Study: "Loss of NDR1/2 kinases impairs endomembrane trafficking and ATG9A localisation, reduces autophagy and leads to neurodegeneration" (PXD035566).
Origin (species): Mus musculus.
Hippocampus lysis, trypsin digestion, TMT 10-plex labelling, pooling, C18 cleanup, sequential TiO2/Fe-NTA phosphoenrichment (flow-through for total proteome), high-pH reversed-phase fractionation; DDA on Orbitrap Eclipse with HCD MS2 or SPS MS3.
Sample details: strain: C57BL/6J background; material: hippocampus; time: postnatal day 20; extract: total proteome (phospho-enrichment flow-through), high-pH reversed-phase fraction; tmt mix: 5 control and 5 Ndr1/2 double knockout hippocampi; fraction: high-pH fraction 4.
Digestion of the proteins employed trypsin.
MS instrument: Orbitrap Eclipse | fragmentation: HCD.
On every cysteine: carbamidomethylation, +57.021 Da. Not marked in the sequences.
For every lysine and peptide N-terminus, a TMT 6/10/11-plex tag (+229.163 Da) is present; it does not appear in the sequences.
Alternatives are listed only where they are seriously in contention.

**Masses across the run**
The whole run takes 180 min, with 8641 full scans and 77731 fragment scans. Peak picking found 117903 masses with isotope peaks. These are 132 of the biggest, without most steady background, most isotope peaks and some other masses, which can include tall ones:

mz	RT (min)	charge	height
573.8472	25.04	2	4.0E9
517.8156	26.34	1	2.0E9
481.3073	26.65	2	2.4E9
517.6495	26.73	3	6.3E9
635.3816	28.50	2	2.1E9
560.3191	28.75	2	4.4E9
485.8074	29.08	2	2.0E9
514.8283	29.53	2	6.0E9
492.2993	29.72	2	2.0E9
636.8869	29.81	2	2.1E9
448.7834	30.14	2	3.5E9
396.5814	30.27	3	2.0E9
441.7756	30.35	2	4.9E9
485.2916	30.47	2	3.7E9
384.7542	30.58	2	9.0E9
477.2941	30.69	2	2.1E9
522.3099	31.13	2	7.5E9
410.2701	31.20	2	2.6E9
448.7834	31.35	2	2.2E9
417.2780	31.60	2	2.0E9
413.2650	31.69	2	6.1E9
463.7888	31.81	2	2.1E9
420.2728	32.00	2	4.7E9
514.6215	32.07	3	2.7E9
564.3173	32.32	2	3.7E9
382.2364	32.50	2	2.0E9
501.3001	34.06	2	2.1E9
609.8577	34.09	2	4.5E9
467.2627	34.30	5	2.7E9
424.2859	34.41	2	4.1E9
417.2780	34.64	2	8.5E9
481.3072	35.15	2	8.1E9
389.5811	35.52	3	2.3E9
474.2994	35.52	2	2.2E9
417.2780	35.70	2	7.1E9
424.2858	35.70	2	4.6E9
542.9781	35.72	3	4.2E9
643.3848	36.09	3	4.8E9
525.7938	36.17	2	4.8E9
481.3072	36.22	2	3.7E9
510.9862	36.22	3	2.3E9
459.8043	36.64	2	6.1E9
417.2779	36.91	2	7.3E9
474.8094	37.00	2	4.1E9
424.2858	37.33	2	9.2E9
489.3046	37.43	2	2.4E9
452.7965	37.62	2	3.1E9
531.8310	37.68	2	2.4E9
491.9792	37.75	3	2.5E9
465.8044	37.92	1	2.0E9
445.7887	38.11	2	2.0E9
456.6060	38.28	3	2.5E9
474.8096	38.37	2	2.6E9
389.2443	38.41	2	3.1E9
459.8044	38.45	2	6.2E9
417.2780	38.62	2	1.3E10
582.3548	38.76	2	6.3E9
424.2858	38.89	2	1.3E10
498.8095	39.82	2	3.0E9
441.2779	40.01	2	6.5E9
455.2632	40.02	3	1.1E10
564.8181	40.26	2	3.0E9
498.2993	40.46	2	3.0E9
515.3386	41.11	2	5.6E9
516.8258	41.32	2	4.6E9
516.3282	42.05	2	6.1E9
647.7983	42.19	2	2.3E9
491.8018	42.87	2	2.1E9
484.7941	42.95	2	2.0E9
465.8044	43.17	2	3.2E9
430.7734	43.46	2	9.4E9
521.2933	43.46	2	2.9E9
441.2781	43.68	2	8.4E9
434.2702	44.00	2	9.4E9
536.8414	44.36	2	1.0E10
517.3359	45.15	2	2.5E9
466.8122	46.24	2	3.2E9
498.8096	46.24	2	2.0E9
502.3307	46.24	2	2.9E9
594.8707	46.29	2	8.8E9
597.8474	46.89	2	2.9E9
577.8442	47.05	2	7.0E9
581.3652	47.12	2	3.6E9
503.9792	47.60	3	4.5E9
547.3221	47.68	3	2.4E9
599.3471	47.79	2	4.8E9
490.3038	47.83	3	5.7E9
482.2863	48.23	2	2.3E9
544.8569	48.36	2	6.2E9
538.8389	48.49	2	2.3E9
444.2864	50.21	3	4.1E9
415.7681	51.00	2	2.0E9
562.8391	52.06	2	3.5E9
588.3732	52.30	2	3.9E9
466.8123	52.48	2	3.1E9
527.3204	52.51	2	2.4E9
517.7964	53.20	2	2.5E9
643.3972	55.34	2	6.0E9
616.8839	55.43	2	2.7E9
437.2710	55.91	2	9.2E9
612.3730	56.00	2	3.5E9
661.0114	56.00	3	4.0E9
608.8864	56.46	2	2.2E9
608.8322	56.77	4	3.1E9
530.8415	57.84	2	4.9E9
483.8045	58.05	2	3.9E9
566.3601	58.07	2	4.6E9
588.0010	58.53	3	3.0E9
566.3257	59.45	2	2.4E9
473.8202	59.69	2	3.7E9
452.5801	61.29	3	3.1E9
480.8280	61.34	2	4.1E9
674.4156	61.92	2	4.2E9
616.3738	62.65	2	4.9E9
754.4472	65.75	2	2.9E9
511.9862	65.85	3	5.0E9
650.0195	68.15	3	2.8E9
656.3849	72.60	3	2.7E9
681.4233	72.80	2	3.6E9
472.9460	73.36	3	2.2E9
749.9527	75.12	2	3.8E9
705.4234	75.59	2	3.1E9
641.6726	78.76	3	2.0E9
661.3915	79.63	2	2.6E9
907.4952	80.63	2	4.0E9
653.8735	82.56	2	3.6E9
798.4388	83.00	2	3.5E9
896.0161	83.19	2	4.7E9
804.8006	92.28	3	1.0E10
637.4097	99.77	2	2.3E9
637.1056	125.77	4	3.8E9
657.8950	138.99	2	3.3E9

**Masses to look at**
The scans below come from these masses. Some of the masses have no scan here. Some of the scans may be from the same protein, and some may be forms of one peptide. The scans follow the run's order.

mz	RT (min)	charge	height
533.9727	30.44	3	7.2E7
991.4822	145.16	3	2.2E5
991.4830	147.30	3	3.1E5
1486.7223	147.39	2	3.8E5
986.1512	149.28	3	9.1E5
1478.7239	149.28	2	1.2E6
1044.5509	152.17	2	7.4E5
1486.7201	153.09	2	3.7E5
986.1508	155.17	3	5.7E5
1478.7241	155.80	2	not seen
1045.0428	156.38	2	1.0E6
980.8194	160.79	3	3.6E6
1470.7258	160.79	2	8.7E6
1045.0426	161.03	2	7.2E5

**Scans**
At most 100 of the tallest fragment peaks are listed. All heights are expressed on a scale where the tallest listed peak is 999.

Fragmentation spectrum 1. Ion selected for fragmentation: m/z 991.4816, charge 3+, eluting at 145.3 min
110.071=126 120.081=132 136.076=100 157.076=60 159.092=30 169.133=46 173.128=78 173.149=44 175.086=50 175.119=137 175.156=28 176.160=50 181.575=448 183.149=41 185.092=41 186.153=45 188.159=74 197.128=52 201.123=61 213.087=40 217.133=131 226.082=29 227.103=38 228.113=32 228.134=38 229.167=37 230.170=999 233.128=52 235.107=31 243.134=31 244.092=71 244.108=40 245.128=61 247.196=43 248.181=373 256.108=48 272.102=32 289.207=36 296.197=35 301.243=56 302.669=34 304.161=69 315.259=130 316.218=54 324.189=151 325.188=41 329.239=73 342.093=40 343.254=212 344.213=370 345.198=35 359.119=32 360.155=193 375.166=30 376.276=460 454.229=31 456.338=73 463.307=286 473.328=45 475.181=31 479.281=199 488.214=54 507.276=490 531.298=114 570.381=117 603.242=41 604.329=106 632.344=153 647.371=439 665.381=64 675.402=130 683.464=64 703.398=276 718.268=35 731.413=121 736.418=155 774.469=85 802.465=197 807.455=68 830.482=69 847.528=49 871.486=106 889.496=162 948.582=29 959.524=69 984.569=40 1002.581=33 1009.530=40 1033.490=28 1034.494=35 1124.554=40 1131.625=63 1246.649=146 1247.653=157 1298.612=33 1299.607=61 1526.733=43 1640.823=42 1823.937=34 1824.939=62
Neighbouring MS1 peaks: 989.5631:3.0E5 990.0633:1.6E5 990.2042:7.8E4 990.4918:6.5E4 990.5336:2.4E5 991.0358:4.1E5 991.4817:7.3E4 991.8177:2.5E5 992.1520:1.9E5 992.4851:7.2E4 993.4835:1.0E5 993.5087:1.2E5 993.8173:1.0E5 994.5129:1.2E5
Ranking:
1. NYPVVSIEDPFDQDDWAAW[+31.9898]SK (tentative, 45%)
2. NYPVVSIEDPFDQDDW[+31.9898]AAWSK (tentative, 45%)
Positional isomers that this scan does not fully resolve.
Protein: Gamma-enolase (Eno2, P17183)
Explained peaks (first sequence): imm F (120.081); imm Y (136.076); imm W (159.092); tag ion (230.170); internal-PVV (296.197); a1 (316.218); b1 (344.213); internal-DQD (359.119); internal-DPF (360.155); y1 (376.276); y2 (463.307); internal-DPFD (475.181); a2 (479.281); internal-PFDQ (488.214); b2 (507.276); internal-PFDQD (603.242); b3 (604.329); a4 (675.402); b4 (703.398); internal-PFDQDD (718.268); a5 (774.469); b5 (802.465); b6-H2O (871.486); b6 (889.496); b7-H2O (984.569); b7 (1002.581); y6 (1009.530); y7 (1124.554); b8 (1131.625); b9 (1246.649); b9 iso1 (1247.653)

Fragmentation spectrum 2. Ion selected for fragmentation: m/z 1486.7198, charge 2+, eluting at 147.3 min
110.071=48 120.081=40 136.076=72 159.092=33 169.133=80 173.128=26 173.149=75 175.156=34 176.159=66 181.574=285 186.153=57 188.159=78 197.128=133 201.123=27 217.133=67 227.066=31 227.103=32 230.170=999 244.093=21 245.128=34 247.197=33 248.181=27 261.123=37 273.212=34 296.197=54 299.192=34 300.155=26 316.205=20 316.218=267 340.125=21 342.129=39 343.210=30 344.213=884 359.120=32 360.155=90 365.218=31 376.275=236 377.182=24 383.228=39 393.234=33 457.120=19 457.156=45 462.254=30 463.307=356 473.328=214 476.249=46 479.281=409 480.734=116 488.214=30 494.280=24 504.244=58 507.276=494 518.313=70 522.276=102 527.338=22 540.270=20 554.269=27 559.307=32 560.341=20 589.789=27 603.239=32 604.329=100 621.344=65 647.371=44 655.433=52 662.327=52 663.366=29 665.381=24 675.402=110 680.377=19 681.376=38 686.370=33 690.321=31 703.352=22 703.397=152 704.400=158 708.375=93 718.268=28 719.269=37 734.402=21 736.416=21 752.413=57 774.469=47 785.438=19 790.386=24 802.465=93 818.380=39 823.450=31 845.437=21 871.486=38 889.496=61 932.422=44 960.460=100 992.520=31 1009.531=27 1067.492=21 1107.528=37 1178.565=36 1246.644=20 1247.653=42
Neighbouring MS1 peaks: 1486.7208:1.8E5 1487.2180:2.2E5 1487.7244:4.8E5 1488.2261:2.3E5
Ranking:
1. NYPVVSIEDPFDQDDWAAW[+31.9898]SK (good, 90%)
Protein: Gamma-enolase (Eno2, P17183)
Explained peaks: imm F (120.081); imm Y (136.076); imm W (159.092); internal-PV-CO (169.133); internal-SI-CO (173.128); internal-PV (197.128); internal-SI (201.123); internal-PF-CO (217.133); tag ion (230.170); internal-DQ (244.093); internal-PF (245.128); internal-YP (261.123); internal-PVV (296.197); a1 (316.218); internal-EDP (342.129); b1 (344.213); internal-DQD (359.120); internal-DPF (360.155); y1 (376.275); internal-PVVS (383.228); y2 (463.307); a2 (479.281); internal-PFDQ (488.214); b2 (507.276); internal-PFDQD (603.239); b3 (604.329); y3-H2O (663.366); a4 (675.402); y3 (681.376); b4-NH3 (686.370); b4 (703.397); internal-PFDQDD (718.268); y4-H2O (734.402); y4 (752.413); a5 (774.469); b5-NH3 (785.438); b5 (802.465); y5 (823.450); b6-H2O (871.486); b6 (889.496); y6 (1009.531); y7-NH3 (1107.528); b9 (1246.644)

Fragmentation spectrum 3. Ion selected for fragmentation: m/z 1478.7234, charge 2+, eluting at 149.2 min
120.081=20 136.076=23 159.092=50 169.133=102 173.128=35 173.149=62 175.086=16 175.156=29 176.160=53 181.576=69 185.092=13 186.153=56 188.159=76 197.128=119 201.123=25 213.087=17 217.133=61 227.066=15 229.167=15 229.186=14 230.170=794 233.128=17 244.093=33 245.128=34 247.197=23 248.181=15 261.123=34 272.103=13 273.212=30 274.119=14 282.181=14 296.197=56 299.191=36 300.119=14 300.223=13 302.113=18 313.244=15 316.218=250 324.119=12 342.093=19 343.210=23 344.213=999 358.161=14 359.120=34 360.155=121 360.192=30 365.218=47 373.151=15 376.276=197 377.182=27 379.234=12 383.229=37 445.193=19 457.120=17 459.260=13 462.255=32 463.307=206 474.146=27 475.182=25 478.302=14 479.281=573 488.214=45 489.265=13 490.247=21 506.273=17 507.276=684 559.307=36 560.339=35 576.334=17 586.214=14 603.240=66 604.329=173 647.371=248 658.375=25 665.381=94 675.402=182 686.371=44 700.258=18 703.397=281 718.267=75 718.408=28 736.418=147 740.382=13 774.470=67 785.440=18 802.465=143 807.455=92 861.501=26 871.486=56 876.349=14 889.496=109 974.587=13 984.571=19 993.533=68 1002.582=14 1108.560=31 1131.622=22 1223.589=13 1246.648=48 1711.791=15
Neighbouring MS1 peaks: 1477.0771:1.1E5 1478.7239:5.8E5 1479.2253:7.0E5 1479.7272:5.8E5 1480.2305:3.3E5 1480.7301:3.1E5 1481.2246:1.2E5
Relative to scan 2, this peptide measures about 15.99 Da lighter. The peaks in common include scan 2's b2, b3, b4, b5, b6, b9, y1 and y2. Shifted by that mass: that scan's y3 to 665.381, y4 to 736.418, y5 to 807.455, y6 to 993.533.
Ranking:
1. NYPVVSIEDPFDQDDWAAW[+15.9949]SK (good, 90%)
Protein: Gamma-enolase (Eno2, P17183)
Explained peaks: imm F (120.081); imm Y (136.076); imm W (159.092); internal-PV-CO (169.133); internal-SI-CO (173.128); internal-DP-CO (185.092); internal-PV (197.128); internal-SI (201.123); internal-DP (213.087); internal-PF-CO (217.133); tag ion (230.170); internal-YP-CO (233.128); internal-DQ (244.093); internal-PF (245.128); internal-YP (261.123); internal-AW[+15.9949] (274.119); internal-PVV (296.197); internal-DW (302.113); a1 (316.218); b1 (344.213); internal-IED (358.161); internal-DQD (359.120); internal-DPF (360.155); internal-YPV (360.192); internal-DWA (373.151); y1 (376.276); internal-PVVS (383.229); internal-SIED (445.193); internal-YPVV (459.260); y2 (463.307); internal-DQDD (474.146); internal-DPFD (475.182); a2 (479.281); internal-PFDQ (488.214); b2-H2O (489.265); b2-NH3 (490.247); b2 (507.276); a3 (576.334); internal-PFDQD (603.240); b3 (604.329); y3-H2O (647.371); y3 (665.381); a4 (675.402); b4-NH3 (686.371); b4 (703.397); internal-PFDQDD (718.267); y4-H2O (718.408); y4 (736.418); a5 (774.470); b5-NH3 (785.440); b5 (802.465); y5 (807.455); a6 (861.501); b6-H2O (871.486); b6 (889.496); a7 (974.587); b7-H2O (984.571); y6 (993.533); b7 (1002.582); y7 (1108.560); b8 (1131.622); y8 (1223.589); b9 (1246.648)

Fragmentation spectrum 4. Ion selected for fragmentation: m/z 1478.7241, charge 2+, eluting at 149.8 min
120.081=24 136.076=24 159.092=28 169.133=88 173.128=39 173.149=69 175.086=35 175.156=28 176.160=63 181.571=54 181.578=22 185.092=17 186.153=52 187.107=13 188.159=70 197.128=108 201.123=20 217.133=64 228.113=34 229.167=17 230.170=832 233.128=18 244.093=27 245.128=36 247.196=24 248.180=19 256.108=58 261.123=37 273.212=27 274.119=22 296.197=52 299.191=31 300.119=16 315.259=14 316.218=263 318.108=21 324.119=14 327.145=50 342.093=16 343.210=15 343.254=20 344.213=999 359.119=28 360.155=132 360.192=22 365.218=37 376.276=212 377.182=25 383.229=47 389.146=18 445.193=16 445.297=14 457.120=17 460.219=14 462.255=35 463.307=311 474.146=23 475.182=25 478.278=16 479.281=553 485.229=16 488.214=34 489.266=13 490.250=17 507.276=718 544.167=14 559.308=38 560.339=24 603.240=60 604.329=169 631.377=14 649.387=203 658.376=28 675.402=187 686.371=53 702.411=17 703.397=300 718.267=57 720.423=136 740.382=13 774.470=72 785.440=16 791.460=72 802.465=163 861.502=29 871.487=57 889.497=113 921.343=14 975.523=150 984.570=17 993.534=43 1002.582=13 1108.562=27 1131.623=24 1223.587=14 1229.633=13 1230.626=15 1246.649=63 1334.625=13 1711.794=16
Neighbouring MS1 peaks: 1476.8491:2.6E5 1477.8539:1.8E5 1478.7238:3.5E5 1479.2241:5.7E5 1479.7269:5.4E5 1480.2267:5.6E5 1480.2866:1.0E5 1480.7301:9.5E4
The same precursor as scan 3. A modification may sit on another residue here, which would move the fragments between the two sites. The peaks in common include scan 3's b7, b8, b9, y1, y2, y6, y7 and y8.
Ranking:
1. NYPVVSIEDPFDQDDW[+15.9949]AAWSK (good, 90%)
Protein: Gamma-enolase (Eno2, P17183)
Explained peaks: imm F (120.081); imm Y (136.076); imm W (159.092); internal-PV-CO (169.133); internal-SI-CO (173.128); internal-VS (187.107); internal-PV (197.128); internal-SI (201.123); internal-PF-CO (217.133); tag ion (230.170); internal-YP-CO (233.128); internal-DQ (244.093); internal-PF (245.128); internal-YP (261.123); internal-W[+15.9949]A (274.119); internal-PVV (296.197); a1 (316.218); internal-DW[+15.9949] (318.108); b1 (344.213); internal-DQD (359.119); internal-DPF (360.155); internal-YPV (360.192); y1 (376.276); internal-PVVS (383.229); internal-DW[+15.9949]A (389.146); internal-SIED (445.193); y2-H2O (445.297); y2 (463.307); internal-DQDD (474.146); internal-DPFD (475.182); a2 (479.281); internal-PFDQ (488.214); b2-H2O (489.266); b2-NH3 (490.250); b2 (507.276); internal-PFDQD (603.240); b3 (604.329); y3-H2O (631.377); y3 (649.387); a4 (675.402); b4-NH3 (686.371); y4-H2O (702.411); b4 (703.397); internal-PFDQDD (718.267); y4 (720.423); a5 (774.470); b5-NH3 (785.440); y5 (791.460); b5 (802.465); a6 (861.502); b6-H2O (871.487); b6 (889.497); y6-H2O (975.523); b7-H2O (984.570); y6 (993.534); b7 (1002.582); y7 (1108.562); b8 (1131.623); y8 (1223.587); b9-NH3 (1229.633); b9-NH3 iso1 (1230.626); b9 (1246.649); y9-NH3 (1334.625)

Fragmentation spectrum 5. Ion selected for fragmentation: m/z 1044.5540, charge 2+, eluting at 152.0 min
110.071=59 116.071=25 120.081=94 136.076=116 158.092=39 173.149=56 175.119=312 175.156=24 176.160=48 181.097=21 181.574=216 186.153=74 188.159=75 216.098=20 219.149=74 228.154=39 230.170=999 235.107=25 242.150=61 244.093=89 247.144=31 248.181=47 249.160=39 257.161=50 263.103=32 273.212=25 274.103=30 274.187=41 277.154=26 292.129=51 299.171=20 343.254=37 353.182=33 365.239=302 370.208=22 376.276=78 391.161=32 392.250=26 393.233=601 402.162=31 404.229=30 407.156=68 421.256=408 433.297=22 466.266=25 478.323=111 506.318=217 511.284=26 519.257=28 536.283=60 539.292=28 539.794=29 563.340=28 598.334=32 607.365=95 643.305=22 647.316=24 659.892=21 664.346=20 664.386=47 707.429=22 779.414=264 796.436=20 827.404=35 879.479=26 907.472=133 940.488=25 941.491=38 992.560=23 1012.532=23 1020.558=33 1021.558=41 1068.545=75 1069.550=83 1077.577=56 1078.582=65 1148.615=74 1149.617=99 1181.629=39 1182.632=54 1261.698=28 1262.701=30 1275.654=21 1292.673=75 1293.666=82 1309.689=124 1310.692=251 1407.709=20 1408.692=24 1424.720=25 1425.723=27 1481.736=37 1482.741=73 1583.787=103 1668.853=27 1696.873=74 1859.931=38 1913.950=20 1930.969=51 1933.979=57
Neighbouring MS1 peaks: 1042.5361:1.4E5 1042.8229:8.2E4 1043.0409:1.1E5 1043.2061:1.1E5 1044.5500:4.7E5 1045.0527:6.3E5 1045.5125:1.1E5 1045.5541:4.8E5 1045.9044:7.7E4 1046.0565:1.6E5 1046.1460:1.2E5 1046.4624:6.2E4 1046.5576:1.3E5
Ranking:
1. YITGDQLGALYQDFVR (firm, 99%)
Protein: Gamma-enolase (Eno2, P17183)
Explained peaks: imm F (120.081); imm Y (136.076); y1-NH3 (158.092); y1 (175.119); internal-DQ-CO (216.098); internal-FV-CO (219.149); tag ion (230.170); internal-DF-CO (235.107); internal-QL (242.150); internal-DQ (244.093); internal-FV (247.144); internal-LY-CO (249.160); y2-NH3 (257.161); internal-DF (263.103); internal-TGD (274.103); y2 (274.187); internal-LY (277.154); internal-YQ (292.129); internal-QLG (299.171); a1 (365.239); internal-QLGA (370.208); internal-QDF (391.161); b1 (393.233); internal-TGDQ (402.162); y3-NH3 (404.229); internal-YQD (407.156); y3 (421.256); a2 (478.323); b2 (506.318); y4-NH3 (519.257); y4 (536.283); b3 (607.365); y5-NH3 (647.316); y5 (664.346); b4 (664.386); b5 (779.414); y6 (827.404); a6 (879.479); b6 (907.472); y7 (940.488); a7 (992.560); b7 (1020.558); b7 iso1 (1021.558); y9 (1068.545); y9 iso1 (1069.550); b8 (1077.577); b8 iso1 (1078.582); b9 (1148.615); b9 iso1 (1149.617); y10 (1181.629); y10 iso1 (1182.632); b10 (1261.698); b10 iso1 (1262.701); y11-NH3 (1292.673); y11-NH3 iso1 (1293.666); y11 (1309.689); y12 (1424.720); y12 iso1 (1425.723); y13 (1481.736)

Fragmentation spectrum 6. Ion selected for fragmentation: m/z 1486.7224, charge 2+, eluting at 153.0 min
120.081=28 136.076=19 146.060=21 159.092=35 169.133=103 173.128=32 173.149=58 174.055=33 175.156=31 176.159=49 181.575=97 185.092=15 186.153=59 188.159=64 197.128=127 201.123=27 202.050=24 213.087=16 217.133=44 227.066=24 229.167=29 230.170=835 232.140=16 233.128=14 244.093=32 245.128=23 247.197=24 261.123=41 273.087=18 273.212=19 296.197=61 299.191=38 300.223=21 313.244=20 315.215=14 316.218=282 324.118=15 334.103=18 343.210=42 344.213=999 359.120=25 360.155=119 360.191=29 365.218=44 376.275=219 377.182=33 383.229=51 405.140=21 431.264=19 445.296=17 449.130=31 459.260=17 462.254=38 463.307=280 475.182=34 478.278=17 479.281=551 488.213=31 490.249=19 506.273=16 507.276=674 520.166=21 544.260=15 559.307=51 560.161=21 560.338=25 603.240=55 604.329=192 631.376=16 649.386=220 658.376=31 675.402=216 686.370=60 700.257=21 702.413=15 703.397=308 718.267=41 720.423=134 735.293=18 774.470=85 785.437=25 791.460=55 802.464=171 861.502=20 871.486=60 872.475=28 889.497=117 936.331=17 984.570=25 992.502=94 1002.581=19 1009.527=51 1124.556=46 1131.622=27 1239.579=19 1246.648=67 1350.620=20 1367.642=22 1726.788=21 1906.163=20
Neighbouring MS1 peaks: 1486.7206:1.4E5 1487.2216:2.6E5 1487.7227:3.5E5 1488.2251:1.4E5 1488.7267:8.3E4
The same precursor as scan 2, but 6 min later. A modification may sit on another residue here, which would move the fragments between the two sites. The peaks in common include that scan's b3, b4, b5, b6, b9, y1, y2 and y6.
Ranking:
1. NYPVVSIEDPFDQDDW[+31.9898]AAWSK (good, 90%)
Protein: Gamma-enolase (Eno2, P17183)
Explained peaks: imm F (120.081); imm Y (136.076); imm W (159.092); internal-PV-CO (169.133); internal-SI-CO (173.128); internal-DP-CO (185.092); internal-PV (197.128); internal-SI (201.123); internal-DP (213.087); internal-PF-CO (217.133); tag ion (230.170); internal-YP-CO (233.128); internal-DQ (244.093); internal-PF (245.128); internal-YP (261.123); internal-PVV (296.197); a1 (316.218); internal-DW[+31.9898] (334.103); b1 (344.213); internal-DQD (359.120); internal-DPF (360.155); internal-YPV (360.191); y1 (376.275); internal-PVVS (383.229); internal-DW[+31.9898]A (405.140); y2-H2O (445.296); internal-DDW[+31.9898] (449.130); internal-YPVV (459.260); y2 (463.307); internal-DPFD (475.182); a2 (479.281); internal-PFDQ (488.213); b2-NH3 (490.249); b2 (507.276); internal-DDW[+31.9898]A (520.166); internal-PFDQD (603.240); b3 (604.329); y3-H2O (631.376); y3 (649.386); a4 (675.402); b4-NH3 (686.370); y4-H2O (702.413); b4 (703.397); internal-PFDQDD (718.267); y4 (720.423); a5 (774.470); b5-NH3 (785.437); y5 (791.460); b5 (802.464); a6 (861.502); b6-H2O (871.486); b6-NH3 (872.475); b6 (889.497); b7-H2O (984.570); y6-NH3 (992.502); b7 (1002.581); y6 (1009.527); y7 (1124.556); b8 (1131.622); y8 (1239.579); b9 (1246.648); y9-NH3 (1350.620); y9 (1367.642); y12 (1726.788)

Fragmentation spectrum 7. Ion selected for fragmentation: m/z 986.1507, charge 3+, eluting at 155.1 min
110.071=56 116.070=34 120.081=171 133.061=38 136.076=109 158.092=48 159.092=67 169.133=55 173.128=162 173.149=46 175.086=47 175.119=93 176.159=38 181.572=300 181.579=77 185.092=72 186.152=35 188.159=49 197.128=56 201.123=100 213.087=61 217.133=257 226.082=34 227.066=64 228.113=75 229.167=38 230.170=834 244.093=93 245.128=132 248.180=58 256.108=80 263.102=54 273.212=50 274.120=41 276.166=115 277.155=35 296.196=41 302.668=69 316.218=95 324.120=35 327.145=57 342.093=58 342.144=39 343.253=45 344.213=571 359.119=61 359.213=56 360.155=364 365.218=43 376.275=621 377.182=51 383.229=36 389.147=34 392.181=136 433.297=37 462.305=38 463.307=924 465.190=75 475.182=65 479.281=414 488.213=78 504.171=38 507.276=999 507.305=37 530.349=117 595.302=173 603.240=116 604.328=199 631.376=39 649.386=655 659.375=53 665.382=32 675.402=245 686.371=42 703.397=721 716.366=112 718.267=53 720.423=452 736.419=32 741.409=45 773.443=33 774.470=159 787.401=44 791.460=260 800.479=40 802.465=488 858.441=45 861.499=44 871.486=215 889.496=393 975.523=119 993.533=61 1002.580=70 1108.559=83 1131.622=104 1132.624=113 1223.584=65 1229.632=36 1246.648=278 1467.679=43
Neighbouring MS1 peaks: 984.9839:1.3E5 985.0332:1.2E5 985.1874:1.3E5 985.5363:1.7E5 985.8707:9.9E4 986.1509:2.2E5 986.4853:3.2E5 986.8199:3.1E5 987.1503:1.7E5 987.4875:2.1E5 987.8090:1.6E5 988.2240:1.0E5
Same neutral mass as scan 3, in a different charge state, but 6 min later. A modification may sit on another residue here, which would move the fragments between the two sites. Recurring here: scan 3's b7, b8, b9, y1, y2, y6, y7 and y8.
Ranking:
1. NYPVVSIEDPFDQDDW[+15.9949]AAWSK (fair, 75%)
Protein: Gamma-enolase (Eno2, P17183), if the peptide is right
Explained peaks: imm F (120.081); imm Y (136.076); imm W (159.092); internal-PV-CO (169.133); internal-SI-CO (173.128); internal-DP-CO (185.092); internal-PV (197.128); internal-SI (201.123); internal-DP (213.087); internal-PF-CO (217.133); tag ion (230.170); internal-DQ (244.093); internal-PF (245.128); internal-FD (263.102); internal-W[+15.9949]A (274.120); internal-PVV (296.196); a1 (316.218); b1 (344.213); internal-DQD (359.119); internal-DPF (360.155); y1 (376.275); internal-PVVS (383.229); internal-DW[+15.9949]A (389.147); y2 (463.307); internal-DPFD (475.182); a2 (479.281); internal-PFDQ (488.213); internal-DDW[+15.9949]A (504.171); b2 (507.276); internal-PFDQD (603.240); b3 (604.328); y3-H2O (631.376); y3 (649.386); a4 (675.402); b4-NH3 (686.371); b4 (703.397); internal-PFDQDD (718.267); y4 (720.423); y5-H2O (773.443); a5 (774.470); y5 (791.460); b5 (802.465); a6 (861.499); b6-H2O (871.486); b6 (889.496); y6-H2O (975.523); y6 (993.533); b7 (1002.580); y7 (1108.559); b8 (1131.622); b8 iso1 (1132.624); y8 (1223.584); b9-NH3 (1229.632); b9 (1246.648)

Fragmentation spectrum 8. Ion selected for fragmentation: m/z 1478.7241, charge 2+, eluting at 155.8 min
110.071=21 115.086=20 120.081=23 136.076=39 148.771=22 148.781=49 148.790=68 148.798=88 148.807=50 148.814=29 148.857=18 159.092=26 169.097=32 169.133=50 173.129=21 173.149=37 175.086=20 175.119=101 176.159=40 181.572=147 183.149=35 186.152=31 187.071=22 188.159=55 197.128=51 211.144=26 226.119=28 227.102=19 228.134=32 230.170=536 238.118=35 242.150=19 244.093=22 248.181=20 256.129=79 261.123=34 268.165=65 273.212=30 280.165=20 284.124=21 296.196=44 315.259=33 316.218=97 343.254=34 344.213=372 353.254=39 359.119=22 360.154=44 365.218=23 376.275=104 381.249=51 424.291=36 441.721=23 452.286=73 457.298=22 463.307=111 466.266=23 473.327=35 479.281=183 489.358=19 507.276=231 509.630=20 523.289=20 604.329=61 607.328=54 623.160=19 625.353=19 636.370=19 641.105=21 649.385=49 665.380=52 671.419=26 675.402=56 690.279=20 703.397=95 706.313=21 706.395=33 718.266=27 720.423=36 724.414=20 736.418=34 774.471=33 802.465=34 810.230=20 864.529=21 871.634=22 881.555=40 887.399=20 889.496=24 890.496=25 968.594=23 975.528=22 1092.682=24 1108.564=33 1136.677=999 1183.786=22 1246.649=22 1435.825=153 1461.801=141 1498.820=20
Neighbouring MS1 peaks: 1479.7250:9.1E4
Ranking:
1. NYPVVSIEDPFDQDDWAAW[+15.9949]SK (speculative, 35%)
2. NYPVVSIEDPFDQDDW[+15.9949]AAWSK (speculative, 35%)
Positional isomers that this scan does not fully resolve.
Protein: Gamma-enolase (Eno2, P17183), if the peptide is right
Explained peaks (first sequence): imm F (120.081); imm Y (136.076); imm W (159.092); tag ion (230.170); internal-PVV (296.196); a1 (316.218); b1 (344.213); internal-DQD (359.119); internal-DPF (360.154); y1 (376.275); y2 (463.307); a2 (479.281); b2 (507.276); b3 (604.329); internal-PVVSIE (625.353); y3 (665.380); a4 (675.402); b4 (703.397); internal-PFDQDD (718.266); y4 (736.418); a5 (774.471); b5 (802.465); b6 (889.496); b6 iso1 (890.496); y6-H2O (975.528); y7 (1108.564); b9 (1246.649)

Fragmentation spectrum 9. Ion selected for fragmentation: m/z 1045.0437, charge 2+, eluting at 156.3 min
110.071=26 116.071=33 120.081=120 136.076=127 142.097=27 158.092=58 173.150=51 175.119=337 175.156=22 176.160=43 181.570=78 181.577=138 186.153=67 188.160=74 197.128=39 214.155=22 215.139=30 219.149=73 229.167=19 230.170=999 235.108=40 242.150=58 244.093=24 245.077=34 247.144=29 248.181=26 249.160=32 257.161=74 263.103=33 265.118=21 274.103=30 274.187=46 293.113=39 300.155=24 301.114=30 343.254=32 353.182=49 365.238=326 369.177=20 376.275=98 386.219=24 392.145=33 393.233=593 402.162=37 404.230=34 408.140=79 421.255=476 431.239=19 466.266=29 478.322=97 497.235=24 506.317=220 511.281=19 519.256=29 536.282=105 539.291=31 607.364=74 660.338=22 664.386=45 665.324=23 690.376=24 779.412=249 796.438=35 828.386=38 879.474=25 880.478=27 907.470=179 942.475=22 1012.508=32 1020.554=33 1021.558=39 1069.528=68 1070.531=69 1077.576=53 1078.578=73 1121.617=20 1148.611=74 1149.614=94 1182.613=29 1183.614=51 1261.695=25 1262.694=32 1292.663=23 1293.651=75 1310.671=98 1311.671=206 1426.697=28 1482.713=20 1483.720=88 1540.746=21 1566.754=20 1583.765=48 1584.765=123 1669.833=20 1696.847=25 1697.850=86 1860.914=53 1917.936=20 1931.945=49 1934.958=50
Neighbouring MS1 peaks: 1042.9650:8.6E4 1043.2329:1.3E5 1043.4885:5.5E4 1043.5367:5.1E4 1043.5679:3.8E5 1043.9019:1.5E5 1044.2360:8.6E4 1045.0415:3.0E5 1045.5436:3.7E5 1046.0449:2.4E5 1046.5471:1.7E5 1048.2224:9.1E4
Compared with scan 5, the neutral mass is about 0.98 Da heavier. The peaks in common include that scan's b7, b8, b9, b10, y1, y2, y3 and y4. Shifted by that mass: scan 5's y5 to 665.324, y6 to 828.386, y9 to 1069.528, y10 to 1182.613, y11 to 1310.671.
Ranking:
1. YITGDQLGALYQ[+0.9840]DFVR (firm, 99%)
Protein: Gamma-enolase (Eno2, P17183)
Explained peaks: imm F (120.081); imm Y (136.076); y1-NH3 (158.092); y1 (175.119); internal-IT-H2O (197.128); internal-QL-CO (214.155); internal-IT (215.139); internal-FV-CO (219.149); tag ion (230.170); internal-DF-CO (235.108); internal-QL (242.150); internal-DQ (244.093); internal-Q[+0.9840]D (245.077); internal-FV (247.144); y2-NH3 (257.161); internal-DF (263.103); internal-YQ[+0.9840]-CO (265.118); internal-TGD (274.103); y2 (274.187); internal-YQ[+0.9840] (293.113); internal-GDQ (301.114); a1 (365.238); internal-Q[+0.9840]DF (392.145); b1 (393.233); internal-TGDQ (402.162); y3-NH3 (404.230); internal-YQ[+0.9840]D (408.140); y3 (421.255); a2 (478.322); b2 (506.317); y4-NH3 (519.256); y4 (536.282); b3 (607.364); b4 (664.386); y5 (665.324); b5 (779.412); y6 (828.386); a6 (879.474); a6 iso1 (880.478); b6 (907.470); y8 (1012.508); b7 (1020.554); b7 iso1 (1021.558); y9 (1069.528); y9 iso1 (1070.531); b8 (1077.576); b9 (1148.611); b9 iso1 (1149.614); y10 (1182.613); b10 (1261.695); b10 iso1 (1262.694); y11-H2O (1292.663); y11-NH3 (1293.651); y11 (1310.671); y13 (1482.713); y14 (1583.765); y15 (1696.847)

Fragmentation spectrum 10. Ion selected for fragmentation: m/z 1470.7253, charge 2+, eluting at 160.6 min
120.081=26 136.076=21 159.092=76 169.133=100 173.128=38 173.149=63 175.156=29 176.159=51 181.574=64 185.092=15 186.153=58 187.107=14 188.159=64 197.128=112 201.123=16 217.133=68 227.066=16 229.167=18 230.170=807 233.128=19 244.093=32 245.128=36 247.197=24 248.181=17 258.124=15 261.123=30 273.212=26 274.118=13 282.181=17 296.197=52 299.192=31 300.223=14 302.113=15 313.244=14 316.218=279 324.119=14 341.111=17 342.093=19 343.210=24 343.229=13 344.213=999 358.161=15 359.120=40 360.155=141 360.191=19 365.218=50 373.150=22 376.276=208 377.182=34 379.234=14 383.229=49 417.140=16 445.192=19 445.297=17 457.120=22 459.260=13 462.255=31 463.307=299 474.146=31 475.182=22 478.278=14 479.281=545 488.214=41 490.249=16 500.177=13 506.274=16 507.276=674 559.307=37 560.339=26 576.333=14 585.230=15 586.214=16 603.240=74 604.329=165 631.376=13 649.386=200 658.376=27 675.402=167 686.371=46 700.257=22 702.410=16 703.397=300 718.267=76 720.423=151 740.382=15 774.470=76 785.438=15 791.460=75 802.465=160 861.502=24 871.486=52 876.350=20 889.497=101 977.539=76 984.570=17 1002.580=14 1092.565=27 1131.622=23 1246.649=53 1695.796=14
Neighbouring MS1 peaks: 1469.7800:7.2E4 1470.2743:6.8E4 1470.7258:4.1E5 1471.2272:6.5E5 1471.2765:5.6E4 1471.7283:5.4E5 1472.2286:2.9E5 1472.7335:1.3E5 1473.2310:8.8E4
Relative to scan 3, this peptide measures about 16.00 Da lighter. Shared peaks include that scan's b4, b5, b6, b7, b8, b9, y1 and y2. Shifted by that mass: scan 3's y3 to 649.386, y4 to 720.423, y5 to 791.460, y6 to 977.539, y7 to 1092.565.
Ranking:
1. NYPVVSIEDPFDQDDWAAWSK (firm, 99%)
Protein: Gamma-enolase (Eno2, P17183)
Explained peaks: imm F (120.081); imm Y (136.076); imm W (159.092); internal-PV-CO (169.133); internal-SI-CO (173.128); internal-VS (187.107); internal-PV (197.128); internal-SI (201.123); internal-PF-CO (217.133); tag ion (230.170); internal-YP-CO (233.128); internal-DQ (244.093); internal-PF (245.128); internal-WA (258.124); internal-YP (261.123); internal-WS (274.118); internal-PVV (296.197); internal-DW (302.113); a1 (316.218); b1 (344.213); internal-IED (358.161); internal-DQD (359.120); internal-DPF (360.155); internal-YPV (360.191); internal-DWA (373.150); y1 (376.276); internal-PVVS (383.229); internal-DDW (417.140); internal-SIED (445.192); y2-H2O (445.297); internal-YPVV (459.260); y2 (463.307); internal-DQDD (474.146); internal-DPFD (475.182); a2 (479.281); internal-PFDQ (488.214); b2-NH3 (490.249); b2 (507.276); a3 (576.333); internal-PFDQD (603.240); b3 (604.329); y3-H2O (631.376); y3 (649.386); a4 (675.402); b4-NH3 (686.371); y4-H2O (702.410); b4 (703.397); internal-PFDQDD (718.267); y4 (720.423); a5 (774.470); b5-NH3 (785.438); y5 (791.460); b5 (802.465); a6 (861.502); b6-H2O (871.486); b6 (889.497); y6 (977.539); b7-H2O (984.570); b7 (1002.580); y7 (1092.565); b8 (1131.622); b9 (1246.649)

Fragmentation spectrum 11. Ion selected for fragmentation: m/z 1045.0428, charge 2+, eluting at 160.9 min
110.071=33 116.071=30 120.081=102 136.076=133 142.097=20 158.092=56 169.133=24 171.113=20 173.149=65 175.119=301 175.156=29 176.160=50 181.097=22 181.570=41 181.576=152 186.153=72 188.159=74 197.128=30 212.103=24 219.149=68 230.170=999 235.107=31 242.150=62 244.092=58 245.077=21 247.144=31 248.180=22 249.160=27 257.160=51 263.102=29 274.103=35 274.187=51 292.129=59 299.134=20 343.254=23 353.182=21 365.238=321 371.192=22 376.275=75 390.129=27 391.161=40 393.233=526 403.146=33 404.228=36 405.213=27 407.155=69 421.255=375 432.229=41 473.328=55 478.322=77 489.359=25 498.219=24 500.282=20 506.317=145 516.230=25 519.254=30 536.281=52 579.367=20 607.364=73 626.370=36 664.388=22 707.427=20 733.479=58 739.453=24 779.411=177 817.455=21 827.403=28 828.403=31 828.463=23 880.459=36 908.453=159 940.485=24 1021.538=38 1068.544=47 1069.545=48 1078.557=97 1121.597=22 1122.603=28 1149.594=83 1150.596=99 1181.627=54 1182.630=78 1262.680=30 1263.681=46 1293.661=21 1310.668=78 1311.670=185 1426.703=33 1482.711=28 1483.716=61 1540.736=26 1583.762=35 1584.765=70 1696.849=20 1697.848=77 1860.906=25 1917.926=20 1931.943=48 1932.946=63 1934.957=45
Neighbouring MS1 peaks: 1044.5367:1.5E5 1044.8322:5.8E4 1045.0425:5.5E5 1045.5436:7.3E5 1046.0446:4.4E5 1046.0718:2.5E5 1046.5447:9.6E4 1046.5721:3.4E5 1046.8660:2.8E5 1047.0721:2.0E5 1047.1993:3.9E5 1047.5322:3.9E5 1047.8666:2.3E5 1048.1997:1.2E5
Same precursor as scan 9, but 5 min later. A modification may sit on another residue here, which would move the fragments between the two sites. Recurring here: that scan's y1, y2, y3, y4, y11, y13, y14 and y15.
Ranking:
1. YITGDQ[+0.9840]LGALYQDFVR (firm, 99%)
Protein: Gamma-enolase (Eno2, P17183)
Explained peaks: imm F (120.081); imm Y (136.076); y1-NH3 (158.092); internal-LG (171.113); y1 (175.119); internal-FV-CO (219.149); tag ion (230.170); internal-DF-CO (235.107); internal-LGA (242.150); internal-QD (244.092); internal-DQ[+0.9840] (245.077); internal-FV (247.144); y2-NH3 (257.160); internal-DF (263.102); internal-TGD (274.103); y2 (274.187); internal-YQ (292.129); a1 (365.238); internal-Q[+0.9840]LGA (371.192); internal-QDF (391.161); b1 (393.233); internal-TGDQ[+0.9840] (403.146); y3-NH3 (404.228); internal-LYQ (405.213); internal-YQD (407.155); y3 (421.255); a2 (478.322); b2 (506.317); y4-NH3 (519.254); y4 (536.281); a3 (579.367); b3 (607.364); b4 (664.388); b5 (779.411); y6 (827.403); a6 (880.459); b6 (908.453); y7 (940.485); b7 (1021.538); y9 (1068.544); y9 iso1 (1069.545); b8 (1078.557); a9 (1121.597); a9 iso1 (1122.603); b9 (1149.594); b9 iso1 (1150.596); y10 (1181.627); y10 iso1 (1182.630); b10 (1262.680); b10 iso1 (1263.681); y11 (1310.668); y13 (1482.711); y14 (1583.762); y15 (1696.849)

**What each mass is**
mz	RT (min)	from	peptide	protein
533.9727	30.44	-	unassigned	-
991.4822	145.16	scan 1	NYPVVSIEDPFDQDDWAAW[+31.9898]SK (site uncertain)	Eno2
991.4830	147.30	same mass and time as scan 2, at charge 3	NYPVVSIEDPFDQDDWAAW[+31.9898]SK	Eno2
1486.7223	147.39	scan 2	NYPVVSIEDPFDQDDWAAW[+31.9898]SK	Eno2
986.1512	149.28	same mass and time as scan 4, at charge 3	NYPVVSIEDPFDQDDW[+15.9949]AAWSK	Eno2
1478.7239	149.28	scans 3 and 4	NYPVVSIEDPFDQDDW[+15.9949]AAWSK	Eno2
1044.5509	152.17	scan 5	YITGDQLGALYQDFVR	Eno2
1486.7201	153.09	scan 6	NYPVVSIEDPFDQDDW[+31.9898]AAWSK	Eno2
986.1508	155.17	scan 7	NYPVVSIEDPFDQDDW[+15.9949]AAWSK (uncertain)	Eno2, if the peptide is right
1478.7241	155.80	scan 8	NYPVVSIEDPFDQDDWAAW[+15.9949]SK (only a guess)	Eno2, if the peptide is right
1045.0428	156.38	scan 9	YITGDQLGALYQ[+0.9840]DFVR	Eno2
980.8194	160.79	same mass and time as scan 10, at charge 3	NYPVVSIEDPFDQDDWAAWSK	Eno2
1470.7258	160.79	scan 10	NYPVVSIEDPFDQDDWAAWSK	Eno2
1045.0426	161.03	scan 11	YITGDQ[+0.9840]LGALYQDFVR	Eno2

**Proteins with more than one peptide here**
- Scans 1, 2, 3, 4, 5, 6, 9, 10 and 11: 2 peptides of Gamma-enolase (Eno2, P17183). These scans cover residues 270-306 of its 434 residues. Scans 7 and 8 may belong here too.